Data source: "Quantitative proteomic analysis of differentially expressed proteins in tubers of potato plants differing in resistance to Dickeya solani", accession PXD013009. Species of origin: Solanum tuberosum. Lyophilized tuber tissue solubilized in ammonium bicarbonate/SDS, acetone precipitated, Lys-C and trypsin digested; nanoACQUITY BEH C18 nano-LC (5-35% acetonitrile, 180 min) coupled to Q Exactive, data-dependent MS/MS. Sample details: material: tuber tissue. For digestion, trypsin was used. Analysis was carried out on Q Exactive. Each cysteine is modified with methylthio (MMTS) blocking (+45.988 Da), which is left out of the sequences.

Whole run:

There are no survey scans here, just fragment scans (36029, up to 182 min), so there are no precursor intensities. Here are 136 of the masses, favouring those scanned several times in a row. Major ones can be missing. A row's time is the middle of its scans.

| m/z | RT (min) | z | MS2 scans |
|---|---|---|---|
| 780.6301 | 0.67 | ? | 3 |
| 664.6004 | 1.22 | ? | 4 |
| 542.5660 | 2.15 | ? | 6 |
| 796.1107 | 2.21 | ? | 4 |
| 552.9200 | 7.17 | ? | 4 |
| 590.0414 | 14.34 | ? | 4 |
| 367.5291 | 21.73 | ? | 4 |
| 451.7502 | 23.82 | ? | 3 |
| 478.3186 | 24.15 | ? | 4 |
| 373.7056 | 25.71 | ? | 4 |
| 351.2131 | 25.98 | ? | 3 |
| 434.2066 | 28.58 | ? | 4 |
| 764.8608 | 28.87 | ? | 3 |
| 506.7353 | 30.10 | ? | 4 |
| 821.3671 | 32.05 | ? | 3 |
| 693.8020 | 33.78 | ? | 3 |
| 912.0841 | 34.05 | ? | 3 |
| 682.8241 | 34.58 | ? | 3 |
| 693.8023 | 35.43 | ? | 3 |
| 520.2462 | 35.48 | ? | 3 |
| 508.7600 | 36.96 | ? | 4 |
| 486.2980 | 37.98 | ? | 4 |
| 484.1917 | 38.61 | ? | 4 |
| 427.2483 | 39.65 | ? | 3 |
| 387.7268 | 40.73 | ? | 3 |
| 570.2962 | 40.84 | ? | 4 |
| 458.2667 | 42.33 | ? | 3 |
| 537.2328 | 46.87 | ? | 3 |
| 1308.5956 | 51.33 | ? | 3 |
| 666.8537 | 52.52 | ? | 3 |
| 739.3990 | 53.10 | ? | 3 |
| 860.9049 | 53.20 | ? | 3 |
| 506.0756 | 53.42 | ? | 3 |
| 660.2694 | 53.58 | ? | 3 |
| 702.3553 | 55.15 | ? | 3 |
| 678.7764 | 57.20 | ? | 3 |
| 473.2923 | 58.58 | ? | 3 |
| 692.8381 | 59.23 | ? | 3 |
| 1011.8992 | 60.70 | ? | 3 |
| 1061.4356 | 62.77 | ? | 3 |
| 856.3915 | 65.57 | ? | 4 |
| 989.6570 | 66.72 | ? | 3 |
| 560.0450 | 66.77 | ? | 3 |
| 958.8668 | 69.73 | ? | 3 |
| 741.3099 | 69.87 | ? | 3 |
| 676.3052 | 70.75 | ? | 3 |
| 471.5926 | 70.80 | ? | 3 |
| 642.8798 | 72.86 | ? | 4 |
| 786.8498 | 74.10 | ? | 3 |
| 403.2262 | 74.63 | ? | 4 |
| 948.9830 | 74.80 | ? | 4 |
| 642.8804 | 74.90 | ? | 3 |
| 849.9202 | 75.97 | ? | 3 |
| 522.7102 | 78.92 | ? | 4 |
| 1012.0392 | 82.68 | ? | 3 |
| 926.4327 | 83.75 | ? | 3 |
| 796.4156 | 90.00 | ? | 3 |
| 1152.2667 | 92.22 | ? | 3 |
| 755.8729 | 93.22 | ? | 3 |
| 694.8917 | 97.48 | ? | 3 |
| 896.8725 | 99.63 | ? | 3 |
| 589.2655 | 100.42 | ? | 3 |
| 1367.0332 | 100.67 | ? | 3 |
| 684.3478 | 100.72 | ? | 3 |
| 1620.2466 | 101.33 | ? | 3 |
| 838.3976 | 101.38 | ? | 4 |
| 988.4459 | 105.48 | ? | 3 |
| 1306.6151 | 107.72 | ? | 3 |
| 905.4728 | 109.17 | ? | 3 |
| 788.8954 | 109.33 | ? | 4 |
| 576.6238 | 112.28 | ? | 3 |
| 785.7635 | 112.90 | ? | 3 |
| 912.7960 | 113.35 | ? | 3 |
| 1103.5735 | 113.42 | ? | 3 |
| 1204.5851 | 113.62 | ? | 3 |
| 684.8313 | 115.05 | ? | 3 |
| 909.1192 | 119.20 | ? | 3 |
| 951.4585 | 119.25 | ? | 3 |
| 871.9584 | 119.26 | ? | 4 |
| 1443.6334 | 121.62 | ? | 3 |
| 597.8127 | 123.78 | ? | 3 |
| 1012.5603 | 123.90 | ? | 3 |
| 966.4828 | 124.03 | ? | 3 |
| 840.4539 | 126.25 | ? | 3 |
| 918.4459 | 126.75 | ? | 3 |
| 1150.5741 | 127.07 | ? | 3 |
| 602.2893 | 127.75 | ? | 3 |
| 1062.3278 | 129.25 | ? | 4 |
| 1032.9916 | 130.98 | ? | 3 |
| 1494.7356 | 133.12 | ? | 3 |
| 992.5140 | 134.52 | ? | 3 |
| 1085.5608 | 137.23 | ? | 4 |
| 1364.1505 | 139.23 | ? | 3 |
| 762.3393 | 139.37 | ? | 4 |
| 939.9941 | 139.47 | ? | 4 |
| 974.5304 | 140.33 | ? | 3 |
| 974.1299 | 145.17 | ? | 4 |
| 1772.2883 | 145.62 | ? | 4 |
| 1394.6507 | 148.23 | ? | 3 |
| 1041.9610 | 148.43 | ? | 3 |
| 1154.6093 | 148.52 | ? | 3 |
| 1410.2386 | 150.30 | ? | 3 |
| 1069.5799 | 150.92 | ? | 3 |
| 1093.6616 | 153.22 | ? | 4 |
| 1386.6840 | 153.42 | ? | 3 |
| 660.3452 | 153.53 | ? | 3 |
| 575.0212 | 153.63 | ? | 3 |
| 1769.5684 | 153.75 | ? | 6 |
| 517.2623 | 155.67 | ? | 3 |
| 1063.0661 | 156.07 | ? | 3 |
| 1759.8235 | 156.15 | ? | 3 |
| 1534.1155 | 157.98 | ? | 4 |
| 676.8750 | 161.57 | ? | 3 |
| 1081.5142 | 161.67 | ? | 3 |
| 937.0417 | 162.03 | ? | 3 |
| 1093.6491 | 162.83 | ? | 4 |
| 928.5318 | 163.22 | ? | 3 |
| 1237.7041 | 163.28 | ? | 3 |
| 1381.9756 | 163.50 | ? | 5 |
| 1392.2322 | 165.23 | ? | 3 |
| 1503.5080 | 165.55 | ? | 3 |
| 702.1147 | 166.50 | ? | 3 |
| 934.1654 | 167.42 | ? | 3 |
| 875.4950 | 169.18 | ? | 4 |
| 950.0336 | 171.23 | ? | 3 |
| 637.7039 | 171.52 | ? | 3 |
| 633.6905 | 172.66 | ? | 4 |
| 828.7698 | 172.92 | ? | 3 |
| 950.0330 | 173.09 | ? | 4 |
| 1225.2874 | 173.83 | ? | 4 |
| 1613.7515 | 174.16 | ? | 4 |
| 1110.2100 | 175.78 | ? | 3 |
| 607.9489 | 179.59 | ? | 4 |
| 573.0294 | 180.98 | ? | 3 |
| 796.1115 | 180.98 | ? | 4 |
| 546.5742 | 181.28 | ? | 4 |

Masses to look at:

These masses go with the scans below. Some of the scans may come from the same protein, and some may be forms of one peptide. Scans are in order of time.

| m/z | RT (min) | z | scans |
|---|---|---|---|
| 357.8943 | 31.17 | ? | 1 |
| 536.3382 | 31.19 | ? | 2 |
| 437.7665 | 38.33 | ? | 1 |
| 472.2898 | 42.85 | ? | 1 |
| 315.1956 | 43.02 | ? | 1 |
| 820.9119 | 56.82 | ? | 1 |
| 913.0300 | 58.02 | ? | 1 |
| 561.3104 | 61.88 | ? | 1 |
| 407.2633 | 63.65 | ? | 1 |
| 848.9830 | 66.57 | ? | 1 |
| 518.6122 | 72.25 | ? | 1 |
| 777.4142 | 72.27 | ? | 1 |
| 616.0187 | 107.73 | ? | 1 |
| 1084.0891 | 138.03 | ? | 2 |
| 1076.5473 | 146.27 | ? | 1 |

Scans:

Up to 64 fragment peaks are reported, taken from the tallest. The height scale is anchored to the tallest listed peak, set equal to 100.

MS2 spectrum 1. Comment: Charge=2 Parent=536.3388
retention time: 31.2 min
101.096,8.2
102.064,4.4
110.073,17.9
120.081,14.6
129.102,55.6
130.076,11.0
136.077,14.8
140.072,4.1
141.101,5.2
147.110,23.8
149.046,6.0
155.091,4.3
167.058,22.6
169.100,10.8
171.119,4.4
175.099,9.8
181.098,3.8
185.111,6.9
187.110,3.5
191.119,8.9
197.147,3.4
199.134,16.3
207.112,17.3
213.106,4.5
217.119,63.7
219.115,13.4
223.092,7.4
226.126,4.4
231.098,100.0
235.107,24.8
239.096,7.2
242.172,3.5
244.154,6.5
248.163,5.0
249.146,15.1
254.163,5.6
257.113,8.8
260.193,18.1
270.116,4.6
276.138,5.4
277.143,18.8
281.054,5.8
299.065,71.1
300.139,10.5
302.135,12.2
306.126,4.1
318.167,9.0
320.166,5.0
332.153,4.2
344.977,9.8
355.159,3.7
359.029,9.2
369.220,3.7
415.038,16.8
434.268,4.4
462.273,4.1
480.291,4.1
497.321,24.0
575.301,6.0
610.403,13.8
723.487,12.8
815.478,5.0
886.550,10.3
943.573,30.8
Fragment annotation: y4 497.321, y5 610.403, y6 723.487, y7 886.550, y8 943.573, b4 462.273, y1-H2O 129.102, y4-NH3 480.291, b2-NH3 169.100, imm(Y) 136.077
Plausible peptides:
- KGYLLPRPK: high, 90%
From: Large ribosomal subunit protein uL4 C-terminal domain-containing protein (KY290_036017, A0ABQ7TT40)

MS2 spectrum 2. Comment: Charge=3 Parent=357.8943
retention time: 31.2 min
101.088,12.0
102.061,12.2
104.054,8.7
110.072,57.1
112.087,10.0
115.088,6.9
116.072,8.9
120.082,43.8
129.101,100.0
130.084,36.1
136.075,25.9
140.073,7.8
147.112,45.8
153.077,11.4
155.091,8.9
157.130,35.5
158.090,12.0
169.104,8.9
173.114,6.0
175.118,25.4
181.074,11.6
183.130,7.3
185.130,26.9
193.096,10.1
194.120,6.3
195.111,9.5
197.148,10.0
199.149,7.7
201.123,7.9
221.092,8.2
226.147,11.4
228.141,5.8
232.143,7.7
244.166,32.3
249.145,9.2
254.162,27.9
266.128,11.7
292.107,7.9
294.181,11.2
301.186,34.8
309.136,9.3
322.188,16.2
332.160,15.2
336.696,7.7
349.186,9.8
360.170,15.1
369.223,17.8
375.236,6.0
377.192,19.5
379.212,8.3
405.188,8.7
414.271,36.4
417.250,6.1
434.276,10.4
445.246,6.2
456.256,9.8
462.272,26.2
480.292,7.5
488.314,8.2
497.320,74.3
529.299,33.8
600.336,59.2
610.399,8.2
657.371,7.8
Same neutral mass as scan 1, in a different charge state and at about the same time. The peaks in common include scan 1's b4, y4 and y5.
Fragment annotation: y1 147.112, y2 244.166, y4 497.320, y5 610.399, b3 349.186, b4 462.272, y1-H2O 129.101, y1-NH3 130.084, y4-NH3 480.292, b3-NH3 332.160, b4-NH3 445.246, a4 434.276, imm(R-NH3) 112.087, imm(Y) 136.075
Plausible peptides:
- KGYLLPRPK: very high, 99%
From: Large ribosomal subunit protein uL4 C-terminal domain-containing protein (KY290_036017, A0ABQ7TT40)

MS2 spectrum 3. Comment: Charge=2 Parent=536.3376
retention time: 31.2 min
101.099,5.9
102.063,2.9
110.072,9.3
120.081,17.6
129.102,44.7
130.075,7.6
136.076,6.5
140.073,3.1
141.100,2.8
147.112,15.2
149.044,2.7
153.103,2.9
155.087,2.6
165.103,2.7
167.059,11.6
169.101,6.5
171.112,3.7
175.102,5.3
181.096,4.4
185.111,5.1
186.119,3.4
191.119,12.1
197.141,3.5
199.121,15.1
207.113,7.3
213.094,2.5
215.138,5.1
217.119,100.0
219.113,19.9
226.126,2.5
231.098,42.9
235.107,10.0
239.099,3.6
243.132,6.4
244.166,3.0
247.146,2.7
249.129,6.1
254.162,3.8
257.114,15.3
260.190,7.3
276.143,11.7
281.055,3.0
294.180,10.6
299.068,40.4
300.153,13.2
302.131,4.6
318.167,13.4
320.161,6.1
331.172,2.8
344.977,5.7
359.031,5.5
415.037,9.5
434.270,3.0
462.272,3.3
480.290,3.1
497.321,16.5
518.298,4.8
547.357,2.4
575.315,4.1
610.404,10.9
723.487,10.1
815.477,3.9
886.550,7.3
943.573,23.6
The same neutral mass as scan 2, at another charge and at about the same time. The peaks in common include scan 2's b4, y1, y2, y4 and y5.
Fragment annotation: y1 147.112, y2 244.166, y4 497.321, y5 610.404, y6 723.487, y7 886.550, y8 943.573, b4 462.272, y1-H2O 129.102, y4-NH3 480.290, b3-H2O 331.172, imm(Y) 136.076
Plausible peptides:
- KGYLLPRPK: very high, 99%
From: Large ribosomal subunit protein uL4 C-terminal domain-containing protein (KY290_036017, A0ABQ7TT40)

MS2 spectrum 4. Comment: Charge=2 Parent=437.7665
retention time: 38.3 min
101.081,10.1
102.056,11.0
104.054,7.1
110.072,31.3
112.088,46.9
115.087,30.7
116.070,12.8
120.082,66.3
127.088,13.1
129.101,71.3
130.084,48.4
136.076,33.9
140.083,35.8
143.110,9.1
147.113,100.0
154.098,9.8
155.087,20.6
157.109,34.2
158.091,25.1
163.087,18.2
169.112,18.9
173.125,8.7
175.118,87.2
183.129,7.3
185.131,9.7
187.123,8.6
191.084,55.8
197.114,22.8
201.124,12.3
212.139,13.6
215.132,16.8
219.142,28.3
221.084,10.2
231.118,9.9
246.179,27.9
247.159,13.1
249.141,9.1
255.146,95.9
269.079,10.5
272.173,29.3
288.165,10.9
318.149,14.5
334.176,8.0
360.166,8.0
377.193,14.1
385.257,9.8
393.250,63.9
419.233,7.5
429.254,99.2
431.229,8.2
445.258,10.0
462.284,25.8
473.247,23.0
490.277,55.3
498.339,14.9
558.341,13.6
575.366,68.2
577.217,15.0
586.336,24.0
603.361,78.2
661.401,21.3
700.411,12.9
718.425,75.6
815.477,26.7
Fragment annotation: y1 175.118, y2 272.173, y3 385.257, y4 498.339, y5 661.401, y6 718.425, b3 377.193, b4 490.277, b5 603.361, b6 700.411, y1-H2O 157.109, y1-NH3 158.091, y2-NH3 255.146, b3-NH3 360.166, b4-NH3 473.247, b5-NH3 586.336, a4 462.284, a5 575.366, p-NH3++ 429.254, int GYL 334.176, imm(R-NH3) 112.088, imm(Y) 136.076
Plausible peptides:
- RGYLLPR: very high, 99%
From: a variant or close relative of Large ribosomal subunit protein uL4 C-terminal domain-containing protein (KY290_036017, A0ABQ7TT40)

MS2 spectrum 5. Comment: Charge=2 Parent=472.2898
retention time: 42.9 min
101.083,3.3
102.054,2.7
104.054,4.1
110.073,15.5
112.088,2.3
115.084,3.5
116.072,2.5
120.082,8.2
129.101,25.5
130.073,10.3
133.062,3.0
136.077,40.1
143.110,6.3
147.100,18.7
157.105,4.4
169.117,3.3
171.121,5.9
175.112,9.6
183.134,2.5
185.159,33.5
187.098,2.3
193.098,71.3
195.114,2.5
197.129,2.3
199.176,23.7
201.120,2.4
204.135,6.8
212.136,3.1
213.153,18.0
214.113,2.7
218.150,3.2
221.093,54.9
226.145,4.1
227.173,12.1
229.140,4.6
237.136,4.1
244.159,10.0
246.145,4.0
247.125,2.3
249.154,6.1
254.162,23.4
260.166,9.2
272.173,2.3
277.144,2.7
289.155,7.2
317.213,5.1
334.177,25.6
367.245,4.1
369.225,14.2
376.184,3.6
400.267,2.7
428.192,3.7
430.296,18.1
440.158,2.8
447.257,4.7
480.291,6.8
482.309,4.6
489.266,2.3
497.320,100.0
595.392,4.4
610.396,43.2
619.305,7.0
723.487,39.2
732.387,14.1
Against scan 3, this peptide measures about 128.10 Da lighter. The peaks in common include scan 3's y4, y5 and y6. Moved by the same mass: that scan's b4 to 334.177 (b3 here).
Fragment annotation: y3 400.267, y4 497.320, y5 610.396, y6 723.487, b2 221.093, b3 334.177, b4 447.257, y1-H2O 129.101, y4-NH3 480.291, a2 193.098, int PR 254.162, int LPR 367.245, imm(R-NH3) 112.088, imm(Y) 136.077
Plausible peptides:
- GYLLPRPK: high, 90%
From: Large ribosomal subunit protein uL4 C-terminal domain-containing protein (KY290_036017, A0ABQ7TT40)

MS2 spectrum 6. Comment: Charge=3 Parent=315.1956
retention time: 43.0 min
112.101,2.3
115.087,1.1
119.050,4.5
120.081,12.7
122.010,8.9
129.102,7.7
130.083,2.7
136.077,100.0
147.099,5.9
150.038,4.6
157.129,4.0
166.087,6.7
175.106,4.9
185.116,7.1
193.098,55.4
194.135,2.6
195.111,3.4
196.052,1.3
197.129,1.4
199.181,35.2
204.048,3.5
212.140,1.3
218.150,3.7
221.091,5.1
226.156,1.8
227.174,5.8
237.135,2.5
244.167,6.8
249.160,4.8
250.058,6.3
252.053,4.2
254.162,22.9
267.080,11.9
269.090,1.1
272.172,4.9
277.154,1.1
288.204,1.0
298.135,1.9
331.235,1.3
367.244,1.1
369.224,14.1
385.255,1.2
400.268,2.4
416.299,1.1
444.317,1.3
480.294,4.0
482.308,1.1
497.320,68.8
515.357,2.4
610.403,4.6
Same neutral mass as scan 5, at another charge and at about the same time. Recurring here: scan 5's b2, y3, y4 and y5.
Fragment annotation: y2 244.167, y3 400.268, y4 497.320, y4++ 249.160, y5 610.403, b2 221.091, y1-H2O 129.102, y2-H2O 226.156, y4-NH3 480.294, a2 193.098, int LL-CO 199.181, int LL 227.174, int PR 254.162, int YL 277.154, int LPR 367.244, imm(Y) 136.077
Plausible peptides:
- GYLLPRPK: very high, 99%
From: Large ribosomal subunit protein uL4 C-terminal domain-containing protein (KY290_036017, A0ABQ7TT40)

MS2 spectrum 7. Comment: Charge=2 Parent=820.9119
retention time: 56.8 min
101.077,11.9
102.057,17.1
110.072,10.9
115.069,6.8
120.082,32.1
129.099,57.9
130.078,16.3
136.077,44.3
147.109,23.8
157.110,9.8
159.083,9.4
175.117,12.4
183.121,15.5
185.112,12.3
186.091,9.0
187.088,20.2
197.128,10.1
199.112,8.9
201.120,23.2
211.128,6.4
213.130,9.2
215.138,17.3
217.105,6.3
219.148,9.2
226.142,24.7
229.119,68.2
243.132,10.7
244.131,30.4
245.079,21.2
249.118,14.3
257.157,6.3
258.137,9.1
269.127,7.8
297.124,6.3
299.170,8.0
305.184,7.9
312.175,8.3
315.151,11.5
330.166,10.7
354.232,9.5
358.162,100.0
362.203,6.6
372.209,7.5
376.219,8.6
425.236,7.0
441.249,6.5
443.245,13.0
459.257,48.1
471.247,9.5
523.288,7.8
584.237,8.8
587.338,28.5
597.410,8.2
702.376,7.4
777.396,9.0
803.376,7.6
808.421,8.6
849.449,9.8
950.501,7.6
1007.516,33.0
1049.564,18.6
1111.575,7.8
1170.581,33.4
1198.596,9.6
Fragment annotation: y3 362.203, y4 459.257, y6 702.376, y7 849.449, y8 950.501, y9 1007.516, y10 1170.581, b2 229.119, b3 358.162, b4 471.247, y4-H2O 441.249, a3 330.166, int DK 244.131, int DE 245.079, imm(E) 102.057, imm(F) 120.082, imm(Y) 136.077
Plausible peptides:
- LDEIYGTFDKPSQK: very high, 99%
From: a variant or close relative of Large ribosomal subunit protein uL4 C-terminal domain-containing protein (KY290_036017, A0ABQ7TT40)

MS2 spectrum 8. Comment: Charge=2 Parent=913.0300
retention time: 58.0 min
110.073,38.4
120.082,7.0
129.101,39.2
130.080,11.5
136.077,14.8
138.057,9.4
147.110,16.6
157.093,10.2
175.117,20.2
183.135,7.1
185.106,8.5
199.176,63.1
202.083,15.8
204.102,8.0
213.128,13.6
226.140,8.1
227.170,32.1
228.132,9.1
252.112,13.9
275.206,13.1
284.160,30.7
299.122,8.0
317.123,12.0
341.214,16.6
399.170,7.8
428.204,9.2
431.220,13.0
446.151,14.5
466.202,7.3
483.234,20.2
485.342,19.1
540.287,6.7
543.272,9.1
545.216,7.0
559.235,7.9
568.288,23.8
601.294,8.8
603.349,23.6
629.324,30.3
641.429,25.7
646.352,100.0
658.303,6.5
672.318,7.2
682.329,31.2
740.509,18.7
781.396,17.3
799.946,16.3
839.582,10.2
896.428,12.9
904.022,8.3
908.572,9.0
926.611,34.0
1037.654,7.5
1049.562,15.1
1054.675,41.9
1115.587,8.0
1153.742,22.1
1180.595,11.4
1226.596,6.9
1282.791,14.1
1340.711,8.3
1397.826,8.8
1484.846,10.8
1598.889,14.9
Fragment annotation: y2 275.206, y4 485.342, y6 740.509, y7 839.582, y8 926.611, y9 1054.675, y10 1153.742, y11 1282.791, y12 1397.826, y13 1484.846, y14 1598.889, y14++ 799.946, b3 341.214, b5 543.272, b6 672.318, b12 1340.711, y1-H2O 129.101, y9-NH3 1037.654, p-H2O++ 904.022, int NSDE 446.151
Plausible peptides:
- IINSDEVQSVVRPIKK: very high, 99%
From: Large ribosomal subunit protein uL4 C-terminal domain-containing protein (KY290_036017, A0ABQ7TT40)

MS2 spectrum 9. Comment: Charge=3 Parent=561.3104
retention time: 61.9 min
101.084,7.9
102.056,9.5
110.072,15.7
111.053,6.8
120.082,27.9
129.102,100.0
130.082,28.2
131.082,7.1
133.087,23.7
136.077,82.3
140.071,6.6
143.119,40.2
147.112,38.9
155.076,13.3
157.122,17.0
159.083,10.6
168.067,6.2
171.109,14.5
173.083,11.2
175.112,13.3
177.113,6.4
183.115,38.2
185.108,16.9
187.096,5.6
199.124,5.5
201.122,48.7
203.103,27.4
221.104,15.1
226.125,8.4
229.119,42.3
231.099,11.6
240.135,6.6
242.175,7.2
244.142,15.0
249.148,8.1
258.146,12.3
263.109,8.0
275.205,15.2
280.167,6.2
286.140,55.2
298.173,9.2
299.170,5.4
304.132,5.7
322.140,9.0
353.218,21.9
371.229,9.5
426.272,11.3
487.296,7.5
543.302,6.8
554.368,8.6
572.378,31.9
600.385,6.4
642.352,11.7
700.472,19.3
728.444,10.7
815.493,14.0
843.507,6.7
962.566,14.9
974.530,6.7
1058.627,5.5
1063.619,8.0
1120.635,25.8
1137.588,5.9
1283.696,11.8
Fragment annotation: y1 147.112, y2 275.205, y5 572.378, y6 700.472, y7 815.493, y8 962.566, y9 1063.619, y10 1120.635, y11 1283.696, y11++ 642.352, b2 229.119, b3 286.140, y1-H2O 129.102, y5-H2O 554.368, a2 201.122, a3 258.146, int YGT 322.140, int KPSL 426.272, imm(F) 120.082, imm(Y) 136.077
Plausible peptides:
- LDGIYGTFDKPSLKK: very high, 99%
From: Large ribosomal subunit protein uL4 C-terminal domain-containing protein (KY290_036017, A0ABQ7TT40)

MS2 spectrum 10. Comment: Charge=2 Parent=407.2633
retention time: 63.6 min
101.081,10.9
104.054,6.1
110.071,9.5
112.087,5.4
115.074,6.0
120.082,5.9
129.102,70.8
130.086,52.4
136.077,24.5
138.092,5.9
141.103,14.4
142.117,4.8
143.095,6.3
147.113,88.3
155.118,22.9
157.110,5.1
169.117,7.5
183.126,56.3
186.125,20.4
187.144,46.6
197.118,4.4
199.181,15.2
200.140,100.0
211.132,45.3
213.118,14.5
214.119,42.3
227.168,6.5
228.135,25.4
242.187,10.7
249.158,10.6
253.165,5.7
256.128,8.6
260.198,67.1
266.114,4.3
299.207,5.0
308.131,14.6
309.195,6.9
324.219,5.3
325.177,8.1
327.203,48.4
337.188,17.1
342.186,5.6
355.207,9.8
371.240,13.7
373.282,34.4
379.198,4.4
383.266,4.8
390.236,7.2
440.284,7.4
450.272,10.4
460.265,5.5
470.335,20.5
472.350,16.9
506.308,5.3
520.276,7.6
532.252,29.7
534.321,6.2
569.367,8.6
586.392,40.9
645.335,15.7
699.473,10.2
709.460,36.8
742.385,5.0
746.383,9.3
Fragment annotation: y1 147.113, y2 260.198, y3 373.282, y4 472.350, y5 586.392, y6 699.473, b2 228.135, y1-H2O 129.102, y1-NH3 130.086, y2-H2O 242.187, y5-NH3 569.367, a2 200.140, int LNV 327.203
Plausible peptides:
- NLNVLLK: very high, 99%
From: Large ribosomal subunit protein uL4 C-terminal domain-containing protein (KY290_036017, A0ABQ7TT40)

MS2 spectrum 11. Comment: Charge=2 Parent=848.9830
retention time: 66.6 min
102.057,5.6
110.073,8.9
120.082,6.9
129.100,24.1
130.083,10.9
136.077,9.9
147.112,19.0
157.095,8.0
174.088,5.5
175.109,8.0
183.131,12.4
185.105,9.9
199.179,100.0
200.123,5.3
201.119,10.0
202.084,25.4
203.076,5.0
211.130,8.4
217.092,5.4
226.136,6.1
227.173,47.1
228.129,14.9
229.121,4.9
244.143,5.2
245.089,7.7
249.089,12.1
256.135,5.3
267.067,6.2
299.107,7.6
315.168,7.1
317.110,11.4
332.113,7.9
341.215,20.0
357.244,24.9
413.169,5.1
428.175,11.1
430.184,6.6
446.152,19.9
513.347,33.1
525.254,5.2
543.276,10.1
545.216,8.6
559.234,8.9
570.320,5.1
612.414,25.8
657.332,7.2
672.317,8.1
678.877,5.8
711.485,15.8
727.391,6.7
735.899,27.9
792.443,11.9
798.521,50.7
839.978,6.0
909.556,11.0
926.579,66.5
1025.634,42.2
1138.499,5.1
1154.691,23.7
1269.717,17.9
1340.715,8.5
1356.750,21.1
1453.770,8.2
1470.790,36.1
Against scan 8, this peptide measures about 128.09 Da lighter. Shared peaks include scan 8's b3, b5, b6 and b12. Shifted by that mass: scan 8's y2 to 147.112 (y1 here), y4 to 357.244 (y3 here), y6 to 612.414 (y5 here), y7 to 711.485 (y6 here), y8 to 798.521 (y7 here).
Fragment annotation: y1 147.112, y3 357.244, y4 513.347, y5 612.414, y6 711.485, y7 798.521, y8 926.579, y9 1025.634, y10 1154.691, y11 1269.717, y12 1356.750, y12++ 678.877, y13 1470.790, y13++ 735.899, y14++ 792.443, b2 227.173, b3 341.215, b5 543.276, b6 672.317, b12 1340.715, y8-NH3 909.556, y13-NH3 1453.770, y13-NH3++ 727.391, a2 199.179, p-H2O++ 839.978, int INS 315.168, int NSD 317.110, int NSDE 446.152
Plausible peptides:
- IINSDEVQSVVRPIK: very high, 99%
From: Large ribosomal subunit protein uL4 C-terminal domain-containing protein (KY290_036017, A0ABQ7TT40)

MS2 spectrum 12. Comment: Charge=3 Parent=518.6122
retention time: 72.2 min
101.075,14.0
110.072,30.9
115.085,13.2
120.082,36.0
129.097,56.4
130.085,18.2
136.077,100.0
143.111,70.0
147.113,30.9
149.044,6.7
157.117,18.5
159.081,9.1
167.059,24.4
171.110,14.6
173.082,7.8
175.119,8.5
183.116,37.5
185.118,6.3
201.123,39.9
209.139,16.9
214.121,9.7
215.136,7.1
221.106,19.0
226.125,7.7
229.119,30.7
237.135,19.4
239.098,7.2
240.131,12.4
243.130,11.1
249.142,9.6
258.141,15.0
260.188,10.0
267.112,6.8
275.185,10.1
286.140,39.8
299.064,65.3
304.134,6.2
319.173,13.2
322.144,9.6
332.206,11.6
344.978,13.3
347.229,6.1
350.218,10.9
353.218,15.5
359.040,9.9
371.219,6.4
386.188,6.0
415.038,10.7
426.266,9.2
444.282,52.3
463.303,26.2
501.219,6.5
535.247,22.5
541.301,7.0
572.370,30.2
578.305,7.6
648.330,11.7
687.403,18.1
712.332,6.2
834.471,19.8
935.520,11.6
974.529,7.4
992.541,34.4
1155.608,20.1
Compared with scan 9, the neutral mass is about 128.09 Da lighter. The peaks in common include that scan's b2, b3 and y1. Moved by the same mass: scan 9's y5 to 444.282 (y4 here), y7 to 687.403 (y6 here), y8 to 834.471 (y7 here), y9 to 935.520 (y8 here), y10 to 992.541 (y9 here).
Fragment annotation: y1 147.113, y3 347.229, y4 444.282, y6 687.403, y7 834.471, y8 935.520, y9 992.541, y10 1155.608, y10++ 578.305, b2 229.119, b3 286.140, y1-NH3 130.085, y4-H2O 426.266, y9-H2O 974.529, a2 201.123, a3 258.141, imm(F) 120.082, imm(Y) 136.077
Plausible peptides:
- LDGIYGTFDKPSLK: very high, 99%
From: Large ribosomal subunit protein uL4 C-terminal domain-containing protein (KY290_036017, A0ABQ7TT40)

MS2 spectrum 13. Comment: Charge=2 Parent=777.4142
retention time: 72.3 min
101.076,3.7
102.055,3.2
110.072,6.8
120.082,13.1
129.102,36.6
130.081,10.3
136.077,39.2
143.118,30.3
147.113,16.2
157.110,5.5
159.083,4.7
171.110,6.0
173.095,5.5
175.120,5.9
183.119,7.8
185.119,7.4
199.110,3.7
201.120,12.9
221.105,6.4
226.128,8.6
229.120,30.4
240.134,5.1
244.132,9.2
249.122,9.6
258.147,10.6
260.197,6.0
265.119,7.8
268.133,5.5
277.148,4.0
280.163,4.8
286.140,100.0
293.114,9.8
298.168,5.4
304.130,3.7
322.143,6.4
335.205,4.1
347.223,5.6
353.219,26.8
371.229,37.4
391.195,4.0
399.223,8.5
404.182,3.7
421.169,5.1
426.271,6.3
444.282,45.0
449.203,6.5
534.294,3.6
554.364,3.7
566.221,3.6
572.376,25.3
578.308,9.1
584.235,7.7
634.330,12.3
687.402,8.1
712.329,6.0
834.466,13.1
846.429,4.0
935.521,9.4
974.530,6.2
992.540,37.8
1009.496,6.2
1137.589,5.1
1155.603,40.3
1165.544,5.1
The same neutral mass as scan 12, in a different charge state and at about the same time. The peaks in common include that scan's y3, y4, y6, y7, y8, y9, y10 and y10++.
Fragment annotation: y1 147.113, y2 260.197, y3 347.223, y4 444.282, y5 572.376, y6 687.402, y7 834.466, y8 935.521, y9 992.540, y10 1155.603, y10++ 578.308, b2 229.120, b3 286.140, b4 399.223, y1-H2O 129.102, y4-H2O 426.271, y5-H2O 554.364, y9-H2O 974.530, y10-H2O 1137.589, b3-H2O 268.133, a2 201.120, a3 258.147, a4 371.229, int TF 249.122, int FDK 391.195, int GTFD 421.169, int DGIY 449.203, imm(F) 120.082, imm(Y) 136.077
Plausible peptides:
- LDGIYGTFDKPSLK: very high, 99%
From: Large ribosomal subunit protein uL4 C-terminal domain-containing protein (KY290_036017, A0ABQ7TT40)

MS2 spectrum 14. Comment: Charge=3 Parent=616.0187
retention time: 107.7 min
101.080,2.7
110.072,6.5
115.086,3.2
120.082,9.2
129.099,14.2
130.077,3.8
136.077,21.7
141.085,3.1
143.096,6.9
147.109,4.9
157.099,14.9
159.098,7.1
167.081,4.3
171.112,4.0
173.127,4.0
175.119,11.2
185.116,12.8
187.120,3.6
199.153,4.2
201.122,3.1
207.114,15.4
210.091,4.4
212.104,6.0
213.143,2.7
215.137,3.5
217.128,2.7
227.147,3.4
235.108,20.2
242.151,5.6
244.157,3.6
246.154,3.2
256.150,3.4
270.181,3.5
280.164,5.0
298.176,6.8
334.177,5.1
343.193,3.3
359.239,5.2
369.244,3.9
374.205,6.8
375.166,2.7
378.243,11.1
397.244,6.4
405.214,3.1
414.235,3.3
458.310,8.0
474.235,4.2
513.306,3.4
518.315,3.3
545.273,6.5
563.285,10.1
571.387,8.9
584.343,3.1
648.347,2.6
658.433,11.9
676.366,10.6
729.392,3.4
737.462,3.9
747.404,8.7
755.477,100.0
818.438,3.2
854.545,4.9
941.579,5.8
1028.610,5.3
Fragment annotation: y1 175.119, y2 246.154, y3 359.239, y4 458.310, y5 571.387, y6 658.433, y7 755.477, y7++ 378.243, y8 854.545, y9 941.579, y10 1028.610, b2 235.108, b3 334.177, b4 405.214, b6 563.285, b7 676.366, b8 747.404, b9 818.438, y7-H2O 737.462, b5-H2O 474.235, b6-H2O 545.273, b8-H2O 729.392, a2 207.114, int AV 171.112, int SL-CO 173.127, int SL 201.122, int AVA 242.151, int PSL-H2O 280.164, int PSL 298.176, int VPSL 397.244, imm(Y) 136.077
Plausible peptides:
- YAVASAIAASSVPSLVLAR: very high, 99%
From: Large ribosomal subunit protein uL4 C-terminal domain-containing protein (KY290_036017, A0ABQ7TT40)

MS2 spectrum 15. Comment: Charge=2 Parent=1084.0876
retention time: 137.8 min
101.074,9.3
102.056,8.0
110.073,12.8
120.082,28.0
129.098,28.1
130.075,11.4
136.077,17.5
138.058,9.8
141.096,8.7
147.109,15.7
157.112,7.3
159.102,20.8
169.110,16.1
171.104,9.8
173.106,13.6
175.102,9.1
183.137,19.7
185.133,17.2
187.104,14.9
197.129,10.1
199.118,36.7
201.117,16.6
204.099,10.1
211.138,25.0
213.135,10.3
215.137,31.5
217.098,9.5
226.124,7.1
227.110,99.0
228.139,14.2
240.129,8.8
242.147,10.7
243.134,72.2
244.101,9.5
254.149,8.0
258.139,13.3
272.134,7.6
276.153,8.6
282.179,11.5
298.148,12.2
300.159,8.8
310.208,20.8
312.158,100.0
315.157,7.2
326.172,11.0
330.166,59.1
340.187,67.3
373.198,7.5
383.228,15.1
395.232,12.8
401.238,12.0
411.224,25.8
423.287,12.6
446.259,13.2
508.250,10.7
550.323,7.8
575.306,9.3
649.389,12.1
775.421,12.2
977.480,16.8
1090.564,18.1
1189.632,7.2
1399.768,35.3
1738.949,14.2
Fragment annotation: y2 276.153, y4 446.259, y5 575.306, y7 775.421, y9 977.480, y10 1090.564, y11 1189.632, y13 1399.768, y16 1738.949, b2 243.134, b3 330.166, b3-H2O 312.158, b4-H2O 411.224, a2 215.137, int VPE 326.172, int PEL 340.187, int PELPL 550.323, int PELPLV 649.389, imm(E) 102.056
Plausible peptides:
- IESVPELPLVISDSIEGIEK: very high, 99%
From: Large ribosomal subunit protein uL4 C-terminal domain-containing protein (KY290_036017, A0ABQ7TT40)

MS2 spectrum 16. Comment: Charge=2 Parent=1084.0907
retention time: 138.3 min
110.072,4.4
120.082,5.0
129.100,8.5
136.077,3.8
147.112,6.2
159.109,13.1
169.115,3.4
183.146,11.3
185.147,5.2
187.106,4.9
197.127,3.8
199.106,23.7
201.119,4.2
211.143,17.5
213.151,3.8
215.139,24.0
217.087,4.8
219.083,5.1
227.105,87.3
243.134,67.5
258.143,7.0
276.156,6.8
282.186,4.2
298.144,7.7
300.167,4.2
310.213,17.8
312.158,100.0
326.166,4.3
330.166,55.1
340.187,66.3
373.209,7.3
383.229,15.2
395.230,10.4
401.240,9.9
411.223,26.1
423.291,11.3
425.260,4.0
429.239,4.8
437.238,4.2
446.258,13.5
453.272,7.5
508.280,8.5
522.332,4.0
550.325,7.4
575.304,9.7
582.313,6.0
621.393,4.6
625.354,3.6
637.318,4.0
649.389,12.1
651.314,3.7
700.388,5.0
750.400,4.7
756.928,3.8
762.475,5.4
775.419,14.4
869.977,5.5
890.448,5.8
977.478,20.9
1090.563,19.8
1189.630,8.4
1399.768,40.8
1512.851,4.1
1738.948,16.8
Same precursor as scan 15. Shared peaks include scan 15's y4, y5, y7, y9, y10, y11, y13 and y16.
Fragment annotation: y1 147.112, y2 276.156, y4 446.258, y5 575.304, y7 775.419, y8 890.448, y9 977.478, y10 1090.563, y11 1189.630, y13 1399.768, y13++ 700.388, y14 1512.851, y14++ 756.928, y16 1738.948, y16++ 869.977, b2 243.134, b3 330.166, b4 429.239, y2-H2O 258.143, b3-H2O 312.158, b4-H2O 411.223, b5-H2O 508.280, b6-H2O 637.318, b7-H2O 750.400, a2 215.139, a4 401.240, int SV 187.106, int VP 197.127, int LP 211.143, int PLV 310.213, int PEL 340.187, int PELP 437.238, int ELPL 453.272, int PELPL 550.325, int PLVISD 625.354, int PELPLV 649.389
Plausible peptides:
- IESVPELPLVISDSIEGIEK: very high, 99%
From: Large ribosomal subunit protein uL4 C-terminal domain-containing protein (KY290_036017, A0ABQ7TT40)

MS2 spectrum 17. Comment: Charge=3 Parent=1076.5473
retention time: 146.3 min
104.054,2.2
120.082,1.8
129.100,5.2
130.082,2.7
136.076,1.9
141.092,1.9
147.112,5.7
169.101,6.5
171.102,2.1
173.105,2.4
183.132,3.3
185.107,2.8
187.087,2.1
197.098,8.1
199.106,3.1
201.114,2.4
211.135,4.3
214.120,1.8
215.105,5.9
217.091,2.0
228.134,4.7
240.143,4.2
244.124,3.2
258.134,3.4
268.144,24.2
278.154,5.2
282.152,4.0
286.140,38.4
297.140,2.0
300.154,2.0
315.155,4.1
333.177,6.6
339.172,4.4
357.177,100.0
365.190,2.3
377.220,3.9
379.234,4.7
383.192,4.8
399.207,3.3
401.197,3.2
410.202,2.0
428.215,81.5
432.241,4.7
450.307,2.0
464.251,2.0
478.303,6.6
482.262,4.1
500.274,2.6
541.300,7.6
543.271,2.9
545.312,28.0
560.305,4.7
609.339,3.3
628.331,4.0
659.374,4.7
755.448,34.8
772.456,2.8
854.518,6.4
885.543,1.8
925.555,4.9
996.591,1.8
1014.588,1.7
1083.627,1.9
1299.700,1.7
Fragment annotation: y1 147.112, y2 278.154, y3 377.220, y5 545.312, y7 755.448, y8 854.518, y9 925.555, y10 996.591, y11 1083.627, y13 1299.700, b2 215.105, b3 286.140, b4 357.177, b5 428.215, b6 541.300, b5-H2O 410.202, int AAA 214.120, int PTT 300.154, int PLPA 379.234, int PAVM 399.207, int PLPAV 478.303, int PTTTV 500.274, int PTTTVQ 628.331, imm(M) 104.054
Plausible peptides:
- (ac)-ATAAAIPTTTVQSLENDMATDSAAVPLPAVMK: high, 90%
From: Large ribosomal subunit protein uL4 C-terminal domain-containing protein (KY290_036017, A0ABQ7TT40)
Likely also present: VQENALTGTTTEMDDASEANMELLVQVGEK [z=3] - b2 228.134, y3 333.177, y5 560.305, y6 659.374, y7 772.456, y8 885.543, y9 1014.588

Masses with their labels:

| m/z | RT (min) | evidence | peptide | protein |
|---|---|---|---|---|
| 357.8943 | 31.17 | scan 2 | KGYLLPRPK | Large ribosomal subunit protein uL4 C-terminal domain-containing protein (A0ABQ7TT40) |
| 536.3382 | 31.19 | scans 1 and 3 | KGYLLPRPK | Large ribosomal subunit protein uL4 C-terminal domain-containing protein (A0ABQ7TT40) |
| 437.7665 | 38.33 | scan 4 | RGYLLPR | a variant or close relative of Large ribosomal subunit protein uL4 C-terminal domain-containing protein (A0ABQ7TT40) |
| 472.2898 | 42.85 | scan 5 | GYLLPRPK | Large ribosomal subunit protein uL4 C-terminal domain-containing protein (A0ABQ7TT40) |
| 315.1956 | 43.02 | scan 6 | GYLLPRPK | Large ribosomal subunit protein uL4 C-terminal domain-containing protein (A0ABQ7TT40) |
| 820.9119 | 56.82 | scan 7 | LDEIYGTFDKPSQK | a variant or close relative of Large ribosomal subunit protein uL4 C-terminal domain-containing protein (A0ABQ7TT40) |
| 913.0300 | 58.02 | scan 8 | IINSDEVQSVVRPIKK | Large ribosomal subunit protein uL4 C-terminal domain-containing protein (A0ABQ7TT40) |
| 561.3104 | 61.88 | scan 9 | LDGIYGTFDKPSLKK | Large ribosomal subunit protein uL4 C-terminal domain-containing protein (A0ABQ7TT40) |
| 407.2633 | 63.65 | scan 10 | NLNVLLK | Large ribosomal subunit protein uL4 C-terminal domain-containing protein (A0ABQ7TT40) |
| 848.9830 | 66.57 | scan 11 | IINSDEVQSVVRPIK | Large ribosomal subunit protein uL4 C-terminal domain-containing protein (A0ABQ7TT40) |
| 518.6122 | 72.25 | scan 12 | LDGIYGTFDKPSLK | Large ribosomal subunit protein uL4 C-terminal domain-containing protein (A0ABQ7TT40) |
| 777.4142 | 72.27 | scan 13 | LDGIYGTFDKPSLK | Large ribosomal subunit protein uL4 C-terminal domain-containing protein (A0ABQ7TT40) |
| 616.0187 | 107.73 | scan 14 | YAVASAIAASSVPSLVLAR | Large ribosomal subunit protein uL4 C-terminal domain-containing protein (A0ABQ7TT40) |
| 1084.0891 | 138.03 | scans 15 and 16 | IESVPELPLVISDSIEGIEK | Large ribosomal subunit protein uL4 C-terminal domain-containing protein (A0ABQ7TT40) |
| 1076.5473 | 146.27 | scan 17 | (ac)-ATAAAIPTTTVQSLENDMATDSAAVPLPAVMK | Large ribosomal subunit protein uL4 C-terminal domain-containing protein (A0ABQ7TT40) |

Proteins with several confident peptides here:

- Scans 1, 2, 3, 4, 5, 6, 7, 8, 9, 10, 11, 12, 13, 14, 15, 16 and 17: 12 peptides of Large ribosomal subunit protein uL4 C-terminal domain-containing protein (KY290_036017, A0ABQ7TT40) or of its close relatives.